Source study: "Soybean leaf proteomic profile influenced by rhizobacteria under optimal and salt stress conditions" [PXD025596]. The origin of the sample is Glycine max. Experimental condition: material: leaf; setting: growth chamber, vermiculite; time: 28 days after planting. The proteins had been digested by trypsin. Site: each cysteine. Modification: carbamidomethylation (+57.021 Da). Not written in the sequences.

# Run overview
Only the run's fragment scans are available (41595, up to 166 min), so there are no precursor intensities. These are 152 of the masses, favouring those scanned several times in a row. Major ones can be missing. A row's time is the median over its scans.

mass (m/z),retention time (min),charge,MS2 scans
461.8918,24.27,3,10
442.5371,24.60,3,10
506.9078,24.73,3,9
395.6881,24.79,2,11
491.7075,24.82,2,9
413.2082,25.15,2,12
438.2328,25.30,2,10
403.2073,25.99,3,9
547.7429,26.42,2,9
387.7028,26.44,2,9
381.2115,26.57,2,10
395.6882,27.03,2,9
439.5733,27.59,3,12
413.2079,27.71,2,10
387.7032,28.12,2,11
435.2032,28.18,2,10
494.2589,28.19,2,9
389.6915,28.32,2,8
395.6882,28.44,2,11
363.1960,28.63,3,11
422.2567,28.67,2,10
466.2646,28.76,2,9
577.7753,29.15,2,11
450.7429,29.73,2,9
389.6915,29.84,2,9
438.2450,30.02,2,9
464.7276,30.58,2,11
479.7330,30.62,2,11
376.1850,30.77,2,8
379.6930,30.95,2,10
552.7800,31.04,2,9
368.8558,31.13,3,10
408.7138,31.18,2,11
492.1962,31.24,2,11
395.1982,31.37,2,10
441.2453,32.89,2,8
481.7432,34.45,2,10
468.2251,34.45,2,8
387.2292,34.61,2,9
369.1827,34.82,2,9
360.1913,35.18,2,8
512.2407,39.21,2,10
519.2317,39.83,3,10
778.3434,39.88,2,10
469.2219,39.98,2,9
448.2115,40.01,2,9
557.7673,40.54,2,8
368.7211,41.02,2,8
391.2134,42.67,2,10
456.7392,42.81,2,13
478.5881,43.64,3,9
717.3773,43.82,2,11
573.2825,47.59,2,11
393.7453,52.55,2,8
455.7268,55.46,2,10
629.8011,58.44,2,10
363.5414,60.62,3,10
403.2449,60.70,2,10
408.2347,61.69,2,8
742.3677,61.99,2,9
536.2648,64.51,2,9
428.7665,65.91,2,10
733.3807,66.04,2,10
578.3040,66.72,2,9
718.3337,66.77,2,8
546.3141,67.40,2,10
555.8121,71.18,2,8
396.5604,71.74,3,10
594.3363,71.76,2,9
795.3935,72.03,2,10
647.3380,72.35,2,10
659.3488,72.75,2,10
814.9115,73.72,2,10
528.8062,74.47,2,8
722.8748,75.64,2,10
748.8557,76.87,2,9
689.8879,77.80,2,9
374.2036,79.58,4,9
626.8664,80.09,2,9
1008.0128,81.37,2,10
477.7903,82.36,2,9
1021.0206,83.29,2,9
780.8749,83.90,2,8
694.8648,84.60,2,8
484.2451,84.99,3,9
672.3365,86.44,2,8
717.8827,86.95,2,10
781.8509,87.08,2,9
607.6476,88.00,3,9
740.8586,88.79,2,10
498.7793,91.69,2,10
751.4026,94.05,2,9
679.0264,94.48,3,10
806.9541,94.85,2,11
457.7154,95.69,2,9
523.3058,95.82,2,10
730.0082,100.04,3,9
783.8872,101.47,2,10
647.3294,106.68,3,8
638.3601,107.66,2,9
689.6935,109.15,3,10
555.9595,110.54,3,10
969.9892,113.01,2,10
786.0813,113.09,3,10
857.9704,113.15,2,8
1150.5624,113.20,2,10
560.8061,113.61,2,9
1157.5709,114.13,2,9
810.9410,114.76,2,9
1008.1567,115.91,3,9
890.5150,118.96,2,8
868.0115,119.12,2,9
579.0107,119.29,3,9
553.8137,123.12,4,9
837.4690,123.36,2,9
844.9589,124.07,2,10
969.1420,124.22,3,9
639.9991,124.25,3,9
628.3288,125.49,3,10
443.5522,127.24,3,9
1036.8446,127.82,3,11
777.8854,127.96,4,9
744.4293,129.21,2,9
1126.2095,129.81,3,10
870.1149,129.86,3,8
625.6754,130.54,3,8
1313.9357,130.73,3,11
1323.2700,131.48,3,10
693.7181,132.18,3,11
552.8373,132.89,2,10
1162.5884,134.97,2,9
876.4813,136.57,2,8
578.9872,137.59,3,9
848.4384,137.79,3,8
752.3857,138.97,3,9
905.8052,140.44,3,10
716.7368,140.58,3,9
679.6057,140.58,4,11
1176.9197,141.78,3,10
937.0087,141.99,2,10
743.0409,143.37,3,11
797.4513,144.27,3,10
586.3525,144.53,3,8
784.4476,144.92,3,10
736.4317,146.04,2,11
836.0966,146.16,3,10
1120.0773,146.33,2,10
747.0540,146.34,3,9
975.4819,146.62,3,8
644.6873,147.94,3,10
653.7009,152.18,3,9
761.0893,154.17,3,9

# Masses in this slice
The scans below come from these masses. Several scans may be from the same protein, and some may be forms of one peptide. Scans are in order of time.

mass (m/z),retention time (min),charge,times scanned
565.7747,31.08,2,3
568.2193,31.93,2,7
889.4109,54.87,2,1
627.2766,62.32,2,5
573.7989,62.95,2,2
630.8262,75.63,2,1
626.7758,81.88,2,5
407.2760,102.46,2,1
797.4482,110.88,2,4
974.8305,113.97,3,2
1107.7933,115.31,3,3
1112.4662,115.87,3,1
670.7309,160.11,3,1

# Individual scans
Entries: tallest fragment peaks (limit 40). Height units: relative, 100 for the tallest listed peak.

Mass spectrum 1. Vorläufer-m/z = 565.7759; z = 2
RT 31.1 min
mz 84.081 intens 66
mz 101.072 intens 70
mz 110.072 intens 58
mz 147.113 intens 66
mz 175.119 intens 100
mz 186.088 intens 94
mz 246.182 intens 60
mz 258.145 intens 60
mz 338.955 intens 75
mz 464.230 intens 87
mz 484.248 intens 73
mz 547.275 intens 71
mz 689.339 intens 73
Best match: ANQQAAAEAEK (prob. 90%)
From: glutathione transferase (GSTT1, K7KS35)
Assignments: 147.113 = y_1 +K | 547.275 = y_5 | 689.339 = y_7 +AA | 186.088 = b_2 +AN | 258.145 = y_2-H2O | 464.230 = y_9-H2O(2+) | 84.081 = Imm-K-NH3 | 101.072 = Imm-Q

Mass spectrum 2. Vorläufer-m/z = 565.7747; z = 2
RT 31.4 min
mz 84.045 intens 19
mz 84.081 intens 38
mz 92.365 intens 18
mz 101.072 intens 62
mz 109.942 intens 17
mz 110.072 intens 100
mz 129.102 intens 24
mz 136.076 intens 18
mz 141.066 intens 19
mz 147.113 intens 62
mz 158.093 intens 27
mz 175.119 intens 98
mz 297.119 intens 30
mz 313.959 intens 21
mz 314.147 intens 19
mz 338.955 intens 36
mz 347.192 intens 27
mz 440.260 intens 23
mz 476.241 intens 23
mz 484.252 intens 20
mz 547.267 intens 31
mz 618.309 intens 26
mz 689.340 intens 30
The same precursor as scan 1 and at about the same time. The peaks in common include that scan's y_1, y_5 and y_7.
Best match: ANQQAAAEAEK (prob. 99%)
From: glutathione transferase (GSTT1, K7KS35)
Assignments: 147.113 = y_1 +K | 347.192 = y_3 +AE | 476.241 = y_4 +E | 547.267 = y_5 +A | 618.309 = y_6 +A | 689.340 = y_7 +A | 314.147 = b_3 +ANQ | 129.102 = y_1-H2O | 297.119 = b_3-NH3 | 158.093 = a_2 | 84.045 = Imm-E-H2O | 84.081 = Imm-K-NH3 | 101.072 = Imm-Q

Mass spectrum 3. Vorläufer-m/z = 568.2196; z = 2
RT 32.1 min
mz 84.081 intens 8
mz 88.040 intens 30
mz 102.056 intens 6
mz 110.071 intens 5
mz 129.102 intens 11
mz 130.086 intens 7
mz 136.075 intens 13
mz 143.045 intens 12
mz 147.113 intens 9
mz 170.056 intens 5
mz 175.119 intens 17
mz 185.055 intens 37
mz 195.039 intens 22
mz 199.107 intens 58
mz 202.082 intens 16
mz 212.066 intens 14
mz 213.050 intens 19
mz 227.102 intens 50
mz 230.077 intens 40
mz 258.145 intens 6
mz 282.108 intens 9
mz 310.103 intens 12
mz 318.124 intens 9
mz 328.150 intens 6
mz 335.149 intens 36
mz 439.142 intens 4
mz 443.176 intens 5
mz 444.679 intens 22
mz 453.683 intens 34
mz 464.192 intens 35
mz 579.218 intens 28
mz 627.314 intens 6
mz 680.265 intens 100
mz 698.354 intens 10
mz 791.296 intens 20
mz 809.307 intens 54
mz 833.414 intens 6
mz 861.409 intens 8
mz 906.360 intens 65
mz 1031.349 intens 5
Best match: DNPETDECR (prob. 99%)
From: CP12 domain-containing protein (LOC100814289, A0A0R0HT35)
Assignments: 175.119 = y_1 +R | 335.149 = y_2 +C | 464.192 = y_3 +E | 579.218 = y_4 +D | 680.265 = y_5 +T | 809.307 = y_6 +E | 906.360 = y_7 +P | 453.683 = y_7(2+) | 230.077 = b_2 +DN | 318.124 = y_2-NH3 | 791.296 = y_6-H2O | 444.679 = y_7-H2O(2+) | 212.066 = b_2-H2O | 213.050 = b_2-NH3 | 310.103 = b_3-NH3 | 439.142 = b_4-NH3 | 88.040 = a_1 | 202.082 = a_2 | 199.107 = internal PE-CO | 227.102 = internal PE | 328.150 = internal PET | 443.176 = internal PETD | 102.056 = Imm-E

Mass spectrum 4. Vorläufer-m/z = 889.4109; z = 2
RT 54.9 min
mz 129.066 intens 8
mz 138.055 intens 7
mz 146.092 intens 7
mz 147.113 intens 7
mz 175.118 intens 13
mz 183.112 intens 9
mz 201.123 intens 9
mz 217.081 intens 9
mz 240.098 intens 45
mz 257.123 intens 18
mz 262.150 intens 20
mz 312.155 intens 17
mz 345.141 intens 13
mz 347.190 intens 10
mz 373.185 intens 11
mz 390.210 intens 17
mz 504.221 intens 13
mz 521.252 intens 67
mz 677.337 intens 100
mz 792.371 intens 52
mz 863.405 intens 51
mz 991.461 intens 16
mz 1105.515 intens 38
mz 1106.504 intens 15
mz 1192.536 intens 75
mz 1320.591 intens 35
Best match: LSEQQSNQADGVMQSR (prob. 99%)
From: glutathione transferase (GSTT1, K7KS35)
Assignments: 175.118 = y_1 +R | 262.150 = y_2 +S | 390.210 = y_3 +Q | 521.252 = y_4 +M | 677.337 = y_6 +GV | 792.371 = y_7 +D | 863.405 = y_8 +A | 991.461 = y_9 +Q | 1105.515 = y_10 +N | 1192.536 = y_11 +S | 1320.591 = y_12 +Q | 201.123 = b_2 +LS | 373.185 = y_3-NH3 | 504.221 = y_4-NH3 | 183.112 = b_2-H2O | 312.155 = b_3-H2O | 217.081 = internal SE | 257.123 = internal QQ | 345.141 = internal SEQ

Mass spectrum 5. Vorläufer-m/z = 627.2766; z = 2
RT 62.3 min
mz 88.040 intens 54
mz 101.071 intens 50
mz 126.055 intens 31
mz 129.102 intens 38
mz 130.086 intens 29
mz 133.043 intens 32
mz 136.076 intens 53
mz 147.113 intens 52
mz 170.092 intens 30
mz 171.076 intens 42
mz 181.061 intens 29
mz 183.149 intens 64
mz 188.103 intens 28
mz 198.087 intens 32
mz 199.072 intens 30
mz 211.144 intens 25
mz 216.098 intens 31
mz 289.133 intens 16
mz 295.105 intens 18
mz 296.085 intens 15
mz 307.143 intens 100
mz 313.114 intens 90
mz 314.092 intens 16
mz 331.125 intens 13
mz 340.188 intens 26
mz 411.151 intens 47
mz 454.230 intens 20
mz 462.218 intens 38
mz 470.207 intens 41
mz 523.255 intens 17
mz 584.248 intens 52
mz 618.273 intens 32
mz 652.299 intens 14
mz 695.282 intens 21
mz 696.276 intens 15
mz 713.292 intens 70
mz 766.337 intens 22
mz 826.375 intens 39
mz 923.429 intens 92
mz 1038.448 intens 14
Best match: QSDPLENYCK (prob. 99%)
From: CP12 domain-containing protein (LOC100814289, A0A0R0HT35)
Assignments: 147.113 = y_1 +K | 307.143 = y_2 +C | 470.207 = y_3 +Y | 584.248 = y_4 +N | 713.292 = y_5 +E | 826.375 = y_6 +L | 923.429 = y_7 +P | 462.218 = y_7(2+) | 1038.448 = y_8 +D | 216.098 = b_2 +QS | 331.125 = b_3 +D | 129.102 = y_1-H2O | 130.086 = y_1-NH3 | 289.133 = y_2-H2O | 695.282 = y_5-H2O | 198.087 = b_2-H2O | 199.072 = b_2-NH3 | 313.114 = b_3-H2O | 411.151 = b_4-NH3 | 523.255 = b_5-H2O | 652.299 = b_6-H2O | 766.337 = b_7-H2O | 101.071 = a_1 | 188.103 = a_2 | 618.273 = parent-H2O(2+) | 183.149 = internal PL-CO | 211.144 = internal PL | 340.188 = internal PLE | 454.230 = internal PLEN | 88.040 = Imm-D | 133.043 = Imm-C(cam) | 136.076 = Imm-Y

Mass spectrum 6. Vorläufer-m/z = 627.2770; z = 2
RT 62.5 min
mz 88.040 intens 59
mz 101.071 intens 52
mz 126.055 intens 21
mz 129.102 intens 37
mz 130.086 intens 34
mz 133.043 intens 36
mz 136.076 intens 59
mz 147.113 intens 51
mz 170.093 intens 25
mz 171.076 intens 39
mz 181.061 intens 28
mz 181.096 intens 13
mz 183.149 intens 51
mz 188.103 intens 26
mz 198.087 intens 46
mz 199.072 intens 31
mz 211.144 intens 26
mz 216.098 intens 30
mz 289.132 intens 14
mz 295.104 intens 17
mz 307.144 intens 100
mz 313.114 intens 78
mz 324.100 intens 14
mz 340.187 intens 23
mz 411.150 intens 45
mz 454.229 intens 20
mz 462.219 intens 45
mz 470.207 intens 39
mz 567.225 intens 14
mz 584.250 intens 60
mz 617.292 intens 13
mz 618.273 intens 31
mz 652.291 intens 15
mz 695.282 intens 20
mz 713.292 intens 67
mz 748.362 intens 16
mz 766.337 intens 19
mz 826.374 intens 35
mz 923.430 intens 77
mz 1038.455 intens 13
Same precursor as scan 5 and at about the same time. The peaks in common include that scan's y_2, y_3, y_4, y_5, y_6, y_7, y_7(2+) and y_8.
Best match: QSDPLENYCK (prob. 99%)
From: CP12 domain-containing protein (LOC100814289, A0A0R0HT35)
Assignments: 147.113 = y_1 +K | 307.144 = y_2 +C | 470.207 = y_3 +Y | 584.250 = y_4 +N | 713.292 = y_5 +E | 826.374 = y_6 +L | 923.430 = y_7 +P | 462.219 = y_7(2+) | 1038.455 = y_8 +D | 216.098 = b_2 +QS | 129.102 = y_1-H2O | 130.086 = y_1-NH3 | 289.132 = y_2-H2O | 567.225 = y_4-NH3 | 695.282 = y_5-H2O | 198.087 = b_2-H2O | 199.072 = b_2-NH3 | 313.114 = b_3-H2O | 411.150 = b_4-NH3 | 652.291 = b_6-H2O | 766.337 = b_7-H2O | 101.071 = a_1 | 188.103 = a_2 | 618.273 = parent-H2O(2+) | 183.149 = internal PL-CO | 211.144 = internal PL | 324.100 = internal YC | 340.187 = internal PLE | 454.229 = internal PLEN | 617.292 = internal PLENY | 88.040 = Imm-D | 133.043 = Imm-C(cam) | 136.076 = Imm-Y

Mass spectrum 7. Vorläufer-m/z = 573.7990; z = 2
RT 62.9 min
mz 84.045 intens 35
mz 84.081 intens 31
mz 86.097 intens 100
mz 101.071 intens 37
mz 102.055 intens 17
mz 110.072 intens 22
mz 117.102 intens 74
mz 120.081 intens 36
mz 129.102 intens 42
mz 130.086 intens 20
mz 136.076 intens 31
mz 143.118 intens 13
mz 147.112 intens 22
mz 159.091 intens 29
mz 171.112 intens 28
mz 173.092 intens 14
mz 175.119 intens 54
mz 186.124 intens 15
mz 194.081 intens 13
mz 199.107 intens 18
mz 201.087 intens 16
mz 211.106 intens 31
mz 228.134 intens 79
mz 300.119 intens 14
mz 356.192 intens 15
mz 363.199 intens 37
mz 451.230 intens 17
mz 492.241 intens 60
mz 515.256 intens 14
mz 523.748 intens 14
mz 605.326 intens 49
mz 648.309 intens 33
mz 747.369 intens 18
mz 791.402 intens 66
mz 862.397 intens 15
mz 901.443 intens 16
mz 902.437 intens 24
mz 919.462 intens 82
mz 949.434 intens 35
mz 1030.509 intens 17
Best match: VQQWIESTR (prob. 99%)
From: glutathione transferase (GSTT1, K7KS35)
Assignments: 175.119 = y_1 +R | 363.199 = y_3 +ST | 492.241 = y_4 +E | 605.326 = y_5 +I | 791.402 = y_6 +W | 919.462 = y_7 +Q | 228.134 = b_2 +VQ | 356.192 = b_3 +Q | 901.443 = y_7-H2O | 902.437 = y_7-NH3 | 451.230 = y_7-H2O(2+) | 515.256 = y_8-H2O(2+) | 211.106 = b_2-NH3 | 84.045 = Imm-E-H2O | 86.097 = Imm-L/I | 101.071 = Imm-Q | 102.055 = Imm-E | 159.091 = Imm-W

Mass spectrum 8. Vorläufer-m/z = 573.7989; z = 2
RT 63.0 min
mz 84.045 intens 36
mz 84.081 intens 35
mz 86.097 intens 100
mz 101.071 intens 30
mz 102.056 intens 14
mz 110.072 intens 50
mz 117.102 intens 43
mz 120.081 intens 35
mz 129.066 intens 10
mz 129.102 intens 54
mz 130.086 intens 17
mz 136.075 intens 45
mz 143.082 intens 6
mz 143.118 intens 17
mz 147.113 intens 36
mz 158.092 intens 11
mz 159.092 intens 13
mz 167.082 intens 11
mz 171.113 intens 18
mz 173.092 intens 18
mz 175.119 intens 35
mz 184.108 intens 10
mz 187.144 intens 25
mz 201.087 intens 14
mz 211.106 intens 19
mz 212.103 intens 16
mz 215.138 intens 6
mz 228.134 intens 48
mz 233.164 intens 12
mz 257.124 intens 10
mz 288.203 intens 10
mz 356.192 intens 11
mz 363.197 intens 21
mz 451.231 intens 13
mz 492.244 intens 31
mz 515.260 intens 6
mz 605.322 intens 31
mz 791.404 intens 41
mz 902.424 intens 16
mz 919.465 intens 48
The same precursor as scan 7 and at about the same time. Shared peaks include that scan's b_2, b_3, y_1, y_3, y_4, y_5, y_6 and y_7.
Best match: VQQWIESTR (prob. 99%)
From: glutathione transferase (GSTT1, K7KS35)
Assignments: 175.119 = y_1 +R | 363.197 = y_3 +ST | 492.244 = y_4 +E | 605.322 = y_5 +I | 791.404 = y_6 +W | 919.465 = y_7 +Q | 228.134 = b_2 +VQ | 356.192 = b_3 +Q | 158.092 = y_1-NH3 | 451.231 = y_7-H2O(2+) | 515.260 = y_8-H2O(2+) | 211.106 = b_2-NH3 | 257.124 = internal QQ | 84.045 = Imm-E-H2O | 86.097 = Imm-L/I | 101.071 = Imm-Q | 102.056 = Imm-E | 159.092 = Imm-W

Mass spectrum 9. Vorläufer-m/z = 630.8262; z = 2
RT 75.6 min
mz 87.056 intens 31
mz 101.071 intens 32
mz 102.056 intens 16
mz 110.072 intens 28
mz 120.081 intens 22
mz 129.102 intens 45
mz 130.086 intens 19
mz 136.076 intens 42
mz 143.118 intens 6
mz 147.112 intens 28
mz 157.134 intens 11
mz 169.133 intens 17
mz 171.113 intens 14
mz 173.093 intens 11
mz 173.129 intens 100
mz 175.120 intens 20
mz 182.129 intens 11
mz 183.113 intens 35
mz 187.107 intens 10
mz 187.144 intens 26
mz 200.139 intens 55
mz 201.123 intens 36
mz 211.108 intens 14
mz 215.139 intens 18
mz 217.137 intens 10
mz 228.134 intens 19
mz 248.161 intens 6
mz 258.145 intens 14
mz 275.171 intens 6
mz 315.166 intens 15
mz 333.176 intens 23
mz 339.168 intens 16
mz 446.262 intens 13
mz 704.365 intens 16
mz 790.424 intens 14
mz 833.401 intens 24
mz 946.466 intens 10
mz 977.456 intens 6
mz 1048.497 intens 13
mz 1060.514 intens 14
Best match: SLNLSDNALGEK (prob. 99%)
From: WPP domain-containing protein (LOC100785942, K7LLB1)
Assignments: 147.112 = y_1 +K | 333.176 = y_3 +GE | 446.262 = y_4 +L | 833.401 = y_8 | 1060.514 = y_10 +NL | 201.123 = b_2 +SL | 315.166 = b_3 +N | 129.102 = y_1-H2O | 130.086 = y_1-NH3 | 258.145 = y_2-H2O | 183.113 = b_2-H2O | 173.129 = a_2 | 87.056 = Imm-N | 102.056 = Imm-E

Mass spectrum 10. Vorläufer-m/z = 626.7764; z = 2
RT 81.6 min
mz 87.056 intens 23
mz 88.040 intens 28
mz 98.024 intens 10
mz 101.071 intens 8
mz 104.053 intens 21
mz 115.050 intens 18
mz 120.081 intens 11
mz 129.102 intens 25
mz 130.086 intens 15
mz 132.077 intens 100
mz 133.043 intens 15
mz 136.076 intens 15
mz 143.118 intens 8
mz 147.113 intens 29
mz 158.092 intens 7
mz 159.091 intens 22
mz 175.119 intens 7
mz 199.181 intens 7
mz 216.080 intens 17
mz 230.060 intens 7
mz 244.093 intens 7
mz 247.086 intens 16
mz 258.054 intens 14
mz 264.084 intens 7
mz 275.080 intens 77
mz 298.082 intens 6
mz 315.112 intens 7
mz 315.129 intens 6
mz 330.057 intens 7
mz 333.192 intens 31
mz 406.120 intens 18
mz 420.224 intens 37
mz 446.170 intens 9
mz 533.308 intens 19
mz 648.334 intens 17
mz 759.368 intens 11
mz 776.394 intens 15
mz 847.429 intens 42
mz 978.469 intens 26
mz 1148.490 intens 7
Best match: NCMAQDLSWK (prob. 99%)
From: Granule-bound starch synthase 1, chloroplastic/amyloplastic (LOC100817424, I1MKC8)
Assignments: 147.113 = y_1 +K | 333.192 = y_2 +W | 420.224 = y_3 +S | 533.308 = y_4 +L | 648.334 = y_5 +D | 776.394 = y_6 +Q | 847.429 = y_7 +A | 978.469 = y_8 +M | 275.080 = b_2 +NC | 406.120 = b_3 +M | 129.102 = y_1-H2O | 130.086 = y_1-NH3 | 759.368 = y_6-NH3 | 258.054 = b_2-NH3 | 87.056 = a_1 | 247.086 = a_2 | 244.093 = internal QD | 315.129 = internal AQD | 446.170 = internal MAQD | 88.040 = Imm-D | 101.071 = Imm-Q | 104.053 = Imm-M | 133.043 = Imm-C(cam) | 159.091 = Imm-W

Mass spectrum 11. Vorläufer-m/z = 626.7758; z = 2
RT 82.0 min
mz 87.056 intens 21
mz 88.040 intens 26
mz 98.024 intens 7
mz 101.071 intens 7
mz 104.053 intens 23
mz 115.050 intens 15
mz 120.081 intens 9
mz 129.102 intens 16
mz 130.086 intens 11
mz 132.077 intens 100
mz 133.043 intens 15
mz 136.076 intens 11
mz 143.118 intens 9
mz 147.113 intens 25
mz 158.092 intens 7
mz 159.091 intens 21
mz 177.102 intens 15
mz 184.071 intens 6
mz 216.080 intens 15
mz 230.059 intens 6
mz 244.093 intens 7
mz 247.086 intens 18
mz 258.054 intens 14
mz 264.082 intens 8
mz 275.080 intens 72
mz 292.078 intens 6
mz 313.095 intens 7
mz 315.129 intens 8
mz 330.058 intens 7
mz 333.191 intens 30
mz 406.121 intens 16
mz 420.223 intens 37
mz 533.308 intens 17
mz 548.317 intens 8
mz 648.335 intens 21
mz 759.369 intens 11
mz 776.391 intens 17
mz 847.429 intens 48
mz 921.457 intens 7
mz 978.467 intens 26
Same precursor as scan 10 and at about the same time. Shared peaks include scan 10's y_1, y_2, y_3, y_4, y_5, y_6, y_7 and y_8.
Best match: NCMAQDLSWK (prob. 99%)
From: Granule-bound starch synthase 1, chloroplastic/amyloplastic (LOC100817424, I1MKC8)
Assignments: 147.113 = y_1 +K | 333.191 = y_2 +W | 420.223 = y_3 +S | 533.308 = y_4 +L | 648.335 = y_5 +D | 776.391 = y_6 +Q | 847.429 = y_7 +A | 978.467 = y_8 +M | 275.080 = b_2 +NC | 406.121 = b_3 +M | 129.102 = y_1-H2O | 130.086 = y_1-NH3 | 759.369 = y_6-NH3 | 258.054 = b_2-NH3 | 87.056 = a_1 | 247.086 = a_2 | 244.093 = internal QD | 264.082 = internal CM-CO | 292.078 = internal CM | 315.129 = internal AQD | 88.040 = Imm-D | 101.071 = Imm-Q | 104.053 = Imm-M | 133.043 = Imm-C(cam) | 159.091 = Imm-W

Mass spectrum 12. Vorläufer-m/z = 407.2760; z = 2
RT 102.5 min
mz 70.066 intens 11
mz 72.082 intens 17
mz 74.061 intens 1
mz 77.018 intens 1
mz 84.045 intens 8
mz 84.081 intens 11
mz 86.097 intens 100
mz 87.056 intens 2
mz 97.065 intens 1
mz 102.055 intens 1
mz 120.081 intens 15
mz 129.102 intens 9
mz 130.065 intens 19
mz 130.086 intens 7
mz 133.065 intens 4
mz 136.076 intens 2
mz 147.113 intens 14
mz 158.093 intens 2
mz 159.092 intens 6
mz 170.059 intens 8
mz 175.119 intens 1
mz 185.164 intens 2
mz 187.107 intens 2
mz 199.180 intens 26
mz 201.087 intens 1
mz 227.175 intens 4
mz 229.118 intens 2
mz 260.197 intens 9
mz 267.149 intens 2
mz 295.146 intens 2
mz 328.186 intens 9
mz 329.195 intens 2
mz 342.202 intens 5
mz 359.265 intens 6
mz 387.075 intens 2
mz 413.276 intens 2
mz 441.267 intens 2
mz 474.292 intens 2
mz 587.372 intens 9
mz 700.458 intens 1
Best match: LLLDVLK (prob. 85%); alternatively ILLDVLK (prob. 5%); alternatively LIIDVLK (prob. 5%)
From: WPP domain-containing protein (LOC100785942, K7LLB1)
Assignments (best match): 147.113 = y_1 +K | 260.197 = y_2 +L | 359.265 = y_3 +V | 474.292 = y_4 +D | 587.372 = y_5 +L | 700.458 = y_6 +L | 227.175 = b_2 +LL | 129.102 = y_1-H2O | 130.086 = y_1-NH3 | 199.180 = a_2 | 229.118 = internal LD | 328.186 = internal LDV | 342.202 = internal LLD | 441.267 = internal LLDV | 72.082 = Imm-V | 84.081 = Imm-K-NH3 | 86.097 = Imm-L/I

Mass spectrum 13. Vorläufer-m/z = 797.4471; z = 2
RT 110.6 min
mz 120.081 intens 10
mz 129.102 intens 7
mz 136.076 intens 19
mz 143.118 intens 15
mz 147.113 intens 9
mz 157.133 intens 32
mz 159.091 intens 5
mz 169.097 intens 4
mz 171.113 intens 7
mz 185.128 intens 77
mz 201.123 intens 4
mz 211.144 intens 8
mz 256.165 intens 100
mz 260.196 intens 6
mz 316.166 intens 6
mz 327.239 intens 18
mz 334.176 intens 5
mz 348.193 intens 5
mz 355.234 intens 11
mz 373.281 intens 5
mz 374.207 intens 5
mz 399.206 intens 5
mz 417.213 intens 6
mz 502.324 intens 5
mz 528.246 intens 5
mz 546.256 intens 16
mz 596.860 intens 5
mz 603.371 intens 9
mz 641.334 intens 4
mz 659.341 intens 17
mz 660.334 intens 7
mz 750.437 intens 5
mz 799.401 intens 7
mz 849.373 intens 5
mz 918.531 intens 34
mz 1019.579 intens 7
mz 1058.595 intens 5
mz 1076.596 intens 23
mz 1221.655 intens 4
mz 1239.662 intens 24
Best match: ALAVYGTPAFTEIIK (prob. 99%)
From: Granule-bound starch synthase 1, chloroplastic/amyloplastic (LOC100817424, I1MKC8)
Assignments: 147.113 = y_1 +K | 260.196 = y_2 +I | 373.281 = y_3 +I | 502.324 = y_4 +E | 603.371 = y_5 +T | 750.437 = y_6 +F | 918.531 = y_8 +PA | 1019.579 = y_9 +T | 1076.596 = y_10 +G | 1239.662 = y_11 +Y | 185.128 = b_2 +AL | 256.165 = b_3 +A | 355.234 = b_4 +V | 129.102 = y_1-H2O | 1058.595 = y_10-H2O | 1221.655 = y_11-H2O | 157.133 = a_2 | 327.239 = a_4 | 143.118 = internal AV-CO | 169.097 = internal PA | 171.113 = internal AV | 316.166 = internal PAF | 334.176 = internal AVY | 417.213 = internal TPAF | 546.256 = internal PAFTE | 659.341 = internal PAFTEI | 120.081 = Imm-F | 136.076 = Imm-Y

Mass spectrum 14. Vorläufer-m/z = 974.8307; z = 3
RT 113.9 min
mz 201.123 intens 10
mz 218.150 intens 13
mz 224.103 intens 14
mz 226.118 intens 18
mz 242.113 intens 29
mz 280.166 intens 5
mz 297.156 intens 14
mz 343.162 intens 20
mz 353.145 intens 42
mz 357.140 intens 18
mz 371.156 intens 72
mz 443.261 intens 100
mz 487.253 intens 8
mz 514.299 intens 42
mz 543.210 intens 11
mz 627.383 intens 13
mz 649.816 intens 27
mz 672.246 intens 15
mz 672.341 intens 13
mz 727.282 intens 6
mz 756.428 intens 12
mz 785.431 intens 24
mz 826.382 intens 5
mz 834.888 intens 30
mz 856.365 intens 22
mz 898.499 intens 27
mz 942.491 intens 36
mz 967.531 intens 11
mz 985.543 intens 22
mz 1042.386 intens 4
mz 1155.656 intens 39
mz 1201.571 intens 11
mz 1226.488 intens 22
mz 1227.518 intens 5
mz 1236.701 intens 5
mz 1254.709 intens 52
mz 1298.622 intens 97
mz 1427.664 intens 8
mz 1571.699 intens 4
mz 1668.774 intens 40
Best match: KWEEVLLSLGVPGSEPGSDGEEIAPQAK (prob. 99%)
From: Granule-bound starch synthase 1, chloroplastic/amyloplastic (LOC100817424, I1MKC8)
Assignments: 218.150 = y_2 +AK | 443.261 = y_4 +PQ | 514.299 = y_5 +A | 627.383 = y_6 +I | 756.428 = y_7 +E | 942.491 = y_9 +GE | 1201.571 = y_12 +GSD | 1298.622 = y_13 +P | 649.816 = y_13(2+) | 1427.664 = y_14 +E | 1668.774 = y_17 +PGS | 834.888 = y_17(2+) | 672.341 = b_5 | 898.499 = b_7 +LL | 985.543 = b_8 +S | 1254.709 = b_11 +LGV | 201.123 = y_2-NH3 | 826.382 = y_17-NH3(2+) | 967.531 = b_8-H2O | 1236.701 = b_11-H2O | 224.103 = internal PGS-H2O | 226.118 = internal PQ | 242.113 = internal PGS | 297.156 = internal APQ | 357.140 = internal PGSD | 371.156 = internal PGSE

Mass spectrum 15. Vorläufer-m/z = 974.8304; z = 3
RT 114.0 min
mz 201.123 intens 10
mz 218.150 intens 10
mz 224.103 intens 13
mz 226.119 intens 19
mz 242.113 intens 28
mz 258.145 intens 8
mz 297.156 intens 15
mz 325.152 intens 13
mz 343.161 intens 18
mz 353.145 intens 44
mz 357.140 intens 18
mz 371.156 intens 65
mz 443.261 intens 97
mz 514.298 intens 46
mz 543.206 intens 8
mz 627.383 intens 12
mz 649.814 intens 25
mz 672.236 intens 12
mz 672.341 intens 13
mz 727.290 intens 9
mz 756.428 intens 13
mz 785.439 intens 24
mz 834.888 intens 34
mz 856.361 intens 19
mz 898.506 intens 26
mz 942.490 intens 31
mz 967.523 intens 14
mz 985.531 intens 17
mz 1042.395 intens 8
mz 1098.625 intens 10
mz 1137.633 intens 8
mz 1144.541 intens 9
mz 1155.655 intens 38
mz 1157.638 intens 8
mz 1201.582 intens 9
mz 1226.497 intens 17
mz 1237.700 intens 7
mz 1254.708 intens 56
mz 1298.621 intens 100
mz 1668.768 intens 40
Same precursor as scan 14 and at about the same time. The peaks in common include scan 14's y_5, y_6, y_7, y_9, y_13, y_13(2+), y_17 and y_17(2+).
Best match: KWEEVLLSLGVPGSEPGSDGEEIAPQAK (prob. 99%)
From: Granule-bound starch synthase 1, chloroplastic/amyloplastic (LOC100817424, I1MKC8)
Assignments: 218.150 = y_2 +AK | 443.261 = y_4 +PQ | 514.298 = y_5 +A | 627.383 = y_6 +I | 756.428 = y_7 +E | 942.490 = y_9 +GE | 1144.541 = y_11 +SD | 1298.621 = y_13 +PG | 649.814 = y_13(2+) | 1668.768 = y_17 | 834.888 = y_17(2+) | 672.341 = b_5 | 898.506 = b_7 +LL | 985.531 = b_8 +S | 1098.625 = b_9 +L | 1254.708 = b_11 +GV | 201.123 = y_2-NH3 | 967.523 = b_8-H2O | 1137.633 = b_10-H2O | 224.103 = internal PGS-H2O | 226.119 = internal PQ | 242.113 = internal PGS | 258.145 = internal SLG | 297.156 = internal APQ | 357.140 = internal PGSD | 371.156 = internal PGSE | 543.206 = internal PGSDGE

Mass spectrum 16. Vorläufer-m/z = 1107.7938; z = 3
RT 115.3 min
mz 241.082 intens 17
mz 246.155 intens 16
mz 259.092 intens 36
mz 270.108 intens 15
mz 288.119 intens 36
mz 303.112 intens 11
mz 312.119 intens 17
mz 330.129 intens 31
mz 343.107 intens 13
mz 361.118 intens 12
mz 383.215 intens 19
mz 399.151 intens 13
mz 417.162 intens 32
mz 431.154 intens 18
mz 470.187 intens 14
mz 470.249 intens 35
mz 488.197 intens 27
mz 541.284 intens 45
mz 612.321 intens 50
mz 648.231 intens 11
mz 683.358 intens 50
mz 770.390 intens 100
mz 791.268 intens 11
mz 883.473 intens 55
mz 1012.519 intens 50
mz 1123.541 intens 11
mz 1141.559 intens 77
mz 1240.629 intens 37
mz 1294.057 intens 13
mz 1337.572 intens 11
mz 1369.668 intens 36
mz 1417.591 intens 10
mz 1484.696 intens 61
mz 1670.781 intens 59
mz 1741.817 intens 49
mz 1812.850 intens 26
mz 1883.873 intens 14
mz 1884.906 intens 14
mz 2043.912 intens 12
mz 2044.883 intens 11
Best match: SAEEACSGGGGDAECAAAWDEVEELSAAASHAR (prob. 99%)
From: CP12 domain-containing protein (LOC100814289, A0A0R0HT35)
Assignments: 246.155 = y_2 +AR | 383.215 = y_3 +H | 470.249 = y_4 +S | 541.284 = y_5 +A | 612.321 = y_6 +A | 683.358 = y_7 +A | 770.390 = y_8 +S | 883.473 = y_9 +L | 1012.519 = y_10 +E | 1141.559 = y_11 +E | 1240.629 = y_12 +V | 1369.668 = y_13 +E | 1484.696 = y_14 +D | 1670.781 = y_15 +W | 1741.817 = y_16 +A | 1812.850 = y_17 +A | 1883.873 = y_18 +A | 2043.912 = y_19 +C | 1294.057 = y_26(2+) | 1337.572 = y_27(2+) +S | 1417.591 = y_28(2+) +C | 288.119 = b_3 +SAE | 417.162 = b_4 +E | 488.197 = b_5 +A | 648.231 = b_6 +C | 1123.541 = y_11-H2O | 270.108 = b_3-H2O | 399.151 = b_4-H2O | 470.187 = b_5-H2O | 241.082 = internal EE-H2O | 259.092 = internal EE | 303.112 = internal CAA | 312.119 = internal AEE-H2O | 330.129 = internal AEE | 343.107 = internal EAC-H2O | 361.118 = internal EAC | 431.154 = internal WDE

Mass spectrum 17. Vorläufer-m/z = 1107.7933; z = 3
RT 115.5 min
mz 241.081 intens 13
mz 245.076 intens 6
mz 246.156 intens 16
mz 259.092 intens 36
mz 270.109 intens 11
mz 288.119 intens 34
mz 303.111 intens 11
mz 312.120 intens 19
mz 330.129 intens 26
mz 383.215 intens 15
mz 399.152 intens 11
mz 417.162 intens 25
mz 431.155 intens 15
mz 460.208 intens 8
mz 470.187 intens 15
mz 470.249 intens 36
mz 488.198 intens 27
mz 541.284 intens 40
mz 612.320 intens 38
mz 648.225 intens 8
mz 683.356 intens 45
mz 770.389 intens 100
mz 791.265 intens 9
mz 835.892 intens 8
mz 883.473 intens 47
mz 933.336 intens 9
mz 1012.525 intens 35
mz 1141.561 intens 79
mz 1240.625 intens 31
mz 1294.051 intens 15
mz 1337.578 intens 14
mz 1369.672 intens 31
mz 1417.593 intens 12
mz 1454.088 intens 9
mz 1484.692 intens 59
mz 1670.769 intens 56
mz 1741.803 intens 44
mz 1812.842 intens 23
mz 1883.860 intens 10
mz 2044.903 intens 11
The same precursor as scan 16 and at about the same time. The peaks in common include that scan's y_14, y_15, y_16, y_17, y_18, y_26(2+), y_27(2+) and y_28(2+).
Best match: SAEEACSGGGGDAECAAAWDEVEELSAAASHAR (prob. 99%)
From: CP12 domain-containing protein (LOC100814289, A0A0R0HT35)
Assignments: 246.156 = y_2 +AR | 383.215 = y_3 +H | 470.249 = y_4 +S | 541.284 = y_5 +A | 612.320 = y_6 +A | 683.356 = y_7 +A | 770.389 = y_8 +S | 883.473 = y_9 +L | 1012.525 = y_10 +E | 1141.561 = y_11 +E | 1240.625 = y_12 +V | 1369.672 = y_13 +E | 1484.692 = y_14 +D | 1670.769 = y_15 +W | 835.892 = y_15(2+) | 1741.803 = y_16 +A | 1812.842 = y_17 +A | 1883.860 = y_18 +A | 1294.051 = y_26(2+) | 1337.578 = y_27(2+) +S | 1417.593 = y_28(2+) +C | 288.119 = b_3 +SAE | 417.162 = b_4 +E | 488.198 = b_5 +A | 648.225 = b_6 +C | 270.109 = b_3-H2O | 399.152 = b_4-H2O | 470.187 = b_5-H2O | 241.081 = internal EE-H2O | 245.076 = internal DE | 259.092 = internal EE | 303.111 = internal CAA | 312.120 = internal AEE-H2O | 330.129 = internal AEE | 431.155 = internal WDE

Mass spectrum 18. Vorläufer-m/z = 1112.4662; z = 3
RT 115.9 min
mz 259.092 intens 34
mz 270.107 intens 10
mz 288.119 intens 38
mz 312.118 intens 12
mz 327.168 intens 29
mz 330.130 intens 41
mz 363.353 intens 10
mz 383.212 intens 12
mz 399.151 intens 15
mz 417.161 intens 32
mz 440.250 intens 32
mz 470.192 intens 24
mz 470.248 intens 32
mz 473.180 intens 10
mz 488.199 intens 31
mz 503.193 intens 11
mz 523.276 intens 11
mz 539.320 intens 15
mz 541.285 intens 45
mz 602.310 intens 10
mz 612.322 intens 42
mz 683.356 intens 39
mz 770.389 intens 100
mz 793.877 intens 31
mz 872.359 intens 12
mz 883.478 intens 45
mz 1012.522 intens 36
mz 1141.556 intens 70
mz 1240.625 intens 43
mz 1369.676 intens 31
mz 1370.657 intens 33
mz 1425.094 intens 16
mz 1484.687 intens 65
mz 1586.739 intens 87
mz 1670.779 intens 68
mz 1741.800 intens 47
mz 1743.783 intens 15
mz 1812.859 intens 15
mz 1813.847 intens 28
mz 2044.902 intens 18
Best match: SAEEACSGAGGDAECAAAWDEVEELSAAASHAR (prob. 99%)
From: a variant or close relative of CP12 domain-containing protein (LOC100814289, A0A0R0HT35)
Assignments: 383.212 = y_3 +HAR | 470.248 = y_4 +S | 541.285 = y_5 +A | 612.322 = y_6 +A | 683.356 = y_7 +A | 770.389 = y_8 +S | 883.478 = y_9 +L | 1012.522 = y_10 +E | 1141.556 = y_11 +E | 1240.625 = y_12 +V | 1369.676 = y_13 +E | 1484.687 = y_14 +D | 1670.779 = y_15 +W | 1741.800 = y_16 +A | 1812.859 = y_17 +A | 288.119 = b_3 +SAE | 417.161 = b_4 +E | 488.199 = b_5 +A | 523.276 = y_5-H2O | 270.107 = b_3-H2O | 399.151 = b_4-H2O | 470.192 = b_5-H2O | 259.092 = internal EE | 312.118 = internal AEE-H2O | 330.130 = internal AEE | 1813.847 = y_17+i

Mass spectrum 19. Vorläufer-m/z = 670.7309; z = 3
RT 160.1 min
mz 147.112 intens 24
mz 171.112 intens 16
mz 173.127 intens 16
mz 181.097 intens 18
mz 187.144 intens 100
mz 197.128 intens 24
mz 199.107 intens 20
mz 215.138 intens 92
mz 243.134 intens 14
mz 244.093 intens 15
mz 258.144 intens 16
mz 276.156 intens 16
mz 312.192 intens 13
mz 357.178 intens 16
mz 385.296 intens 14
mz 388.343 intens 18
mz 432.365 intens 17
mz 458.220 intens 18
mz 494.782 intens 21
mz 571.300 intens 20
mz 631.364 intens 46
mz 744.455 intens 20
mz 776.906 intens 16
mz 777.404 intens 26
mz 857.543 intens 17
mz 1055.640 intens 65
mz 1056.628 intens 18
Best match: TLDQILASIPTILLELEK (prob. 99%)
From: Uncharacterized protein (LOC100783310, A0A0R0KV91)
Assignments: 147.112 = y_1 +K | 276.156 = y_2 +E | 631.364 = y_5 +LEL | 744.455 = y_6 +L | 857.543 = y_7 +I | 1055.640 = y_9 +PT | 215.138 = b_2 +TL | 458.220 = b_4 +DQ | 571.300 = b_5 +I | 258.144 = y_2-H2O | 197.128 = b_2-H2O | 187.144 = a_2 | 171.112 = internal PT-CO | 181.097 = internal PT-H2O | 199.107 = internal PT | 243.134 = internal LE | 244.093 = internal DQ | 312.192 = internal IPT | 357.178 = internal LDQ

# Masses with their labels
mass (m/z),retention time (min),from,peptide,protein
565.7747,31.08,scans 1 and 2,ANQQAAAEAEK,GSTT1
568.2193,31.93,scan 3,DNPETDECR,CP12 domain-containing protein (A0A0R0HT35)
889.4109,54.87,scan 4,LSEQQSNQADGVMQSR,GSTT1
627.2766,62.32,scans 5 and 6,QSDPLENYCK,CP12 domain-containing protein (A0A0R0HT35)
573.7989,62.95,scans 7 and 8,VQQWIESTR,GSTT1
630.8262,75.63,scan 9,SLNLSDNALGEK,WPP domain-containing protein (K7LLB1)
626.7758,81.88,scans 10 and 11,NCMAQDLSWK,"Granule-bound starch synthase 1, chloroplastic/amyloplastic (I1MKC8)"
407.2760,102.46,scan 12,LLLDVLK,WPP domain-containing protein (K7LLB1)
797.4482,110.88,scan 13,ALAVYGTPAFTEIIK,"Granule-bound starch synthase 1, chloroplastic/amyloplastic (I1MKC8)"
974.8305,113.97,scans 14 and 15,KWEEVLLSLGVPGSEPGSDGEEIAPQAK,"Granule-bound starch synthase 1, chloroplastic/amyloplastic (I1MKC8)"
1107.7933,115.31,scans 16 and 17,SAEEACSGGGGDAECAAAWDEVEELSAAASHAR,CP12 domain-containing protein (A0A0R0HT35)
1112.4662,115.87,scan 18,SAEEACSGAGGDAECAAAWDEVEELSAAASHAR,a variant or close relative of CP12 domain-containing protein (A0A0R0HT35)
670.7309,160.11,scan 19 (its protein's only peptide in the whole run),TLDQILASIPTILLELEK,Uncharacterized protein (A0A0R0KV91) (rests on one peptide)

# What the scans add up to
- Scans 1, 2, 4, 7 and 8: 3 peptides of glutathione transferase (GSTT1, K7KS35). These scans cover residues 128-138, 197-205 and 226-241 of its 250 residues.
- Scans 3, 5, 6, 16, 17 and 18: 4 peptides of CP12 domain-containing protein (LOC100814289, A0A0R0HT35) or of its close relatives.
- Scans 9 and 12: 2 peptides of WPP domain-containing protein (LOC100785942, K7LLB1). These scans cover residues 92-98 and 216-227 of its 533 residues.
- Scans 10, 11, 13, 14 and 15: 3 peptides of Granule-bound starch synthase 1, chloroplastic/amyloplastic (LOC100817424, I1MKC8). These scans cover residues 557-581 and 586-613 of its 619 residues.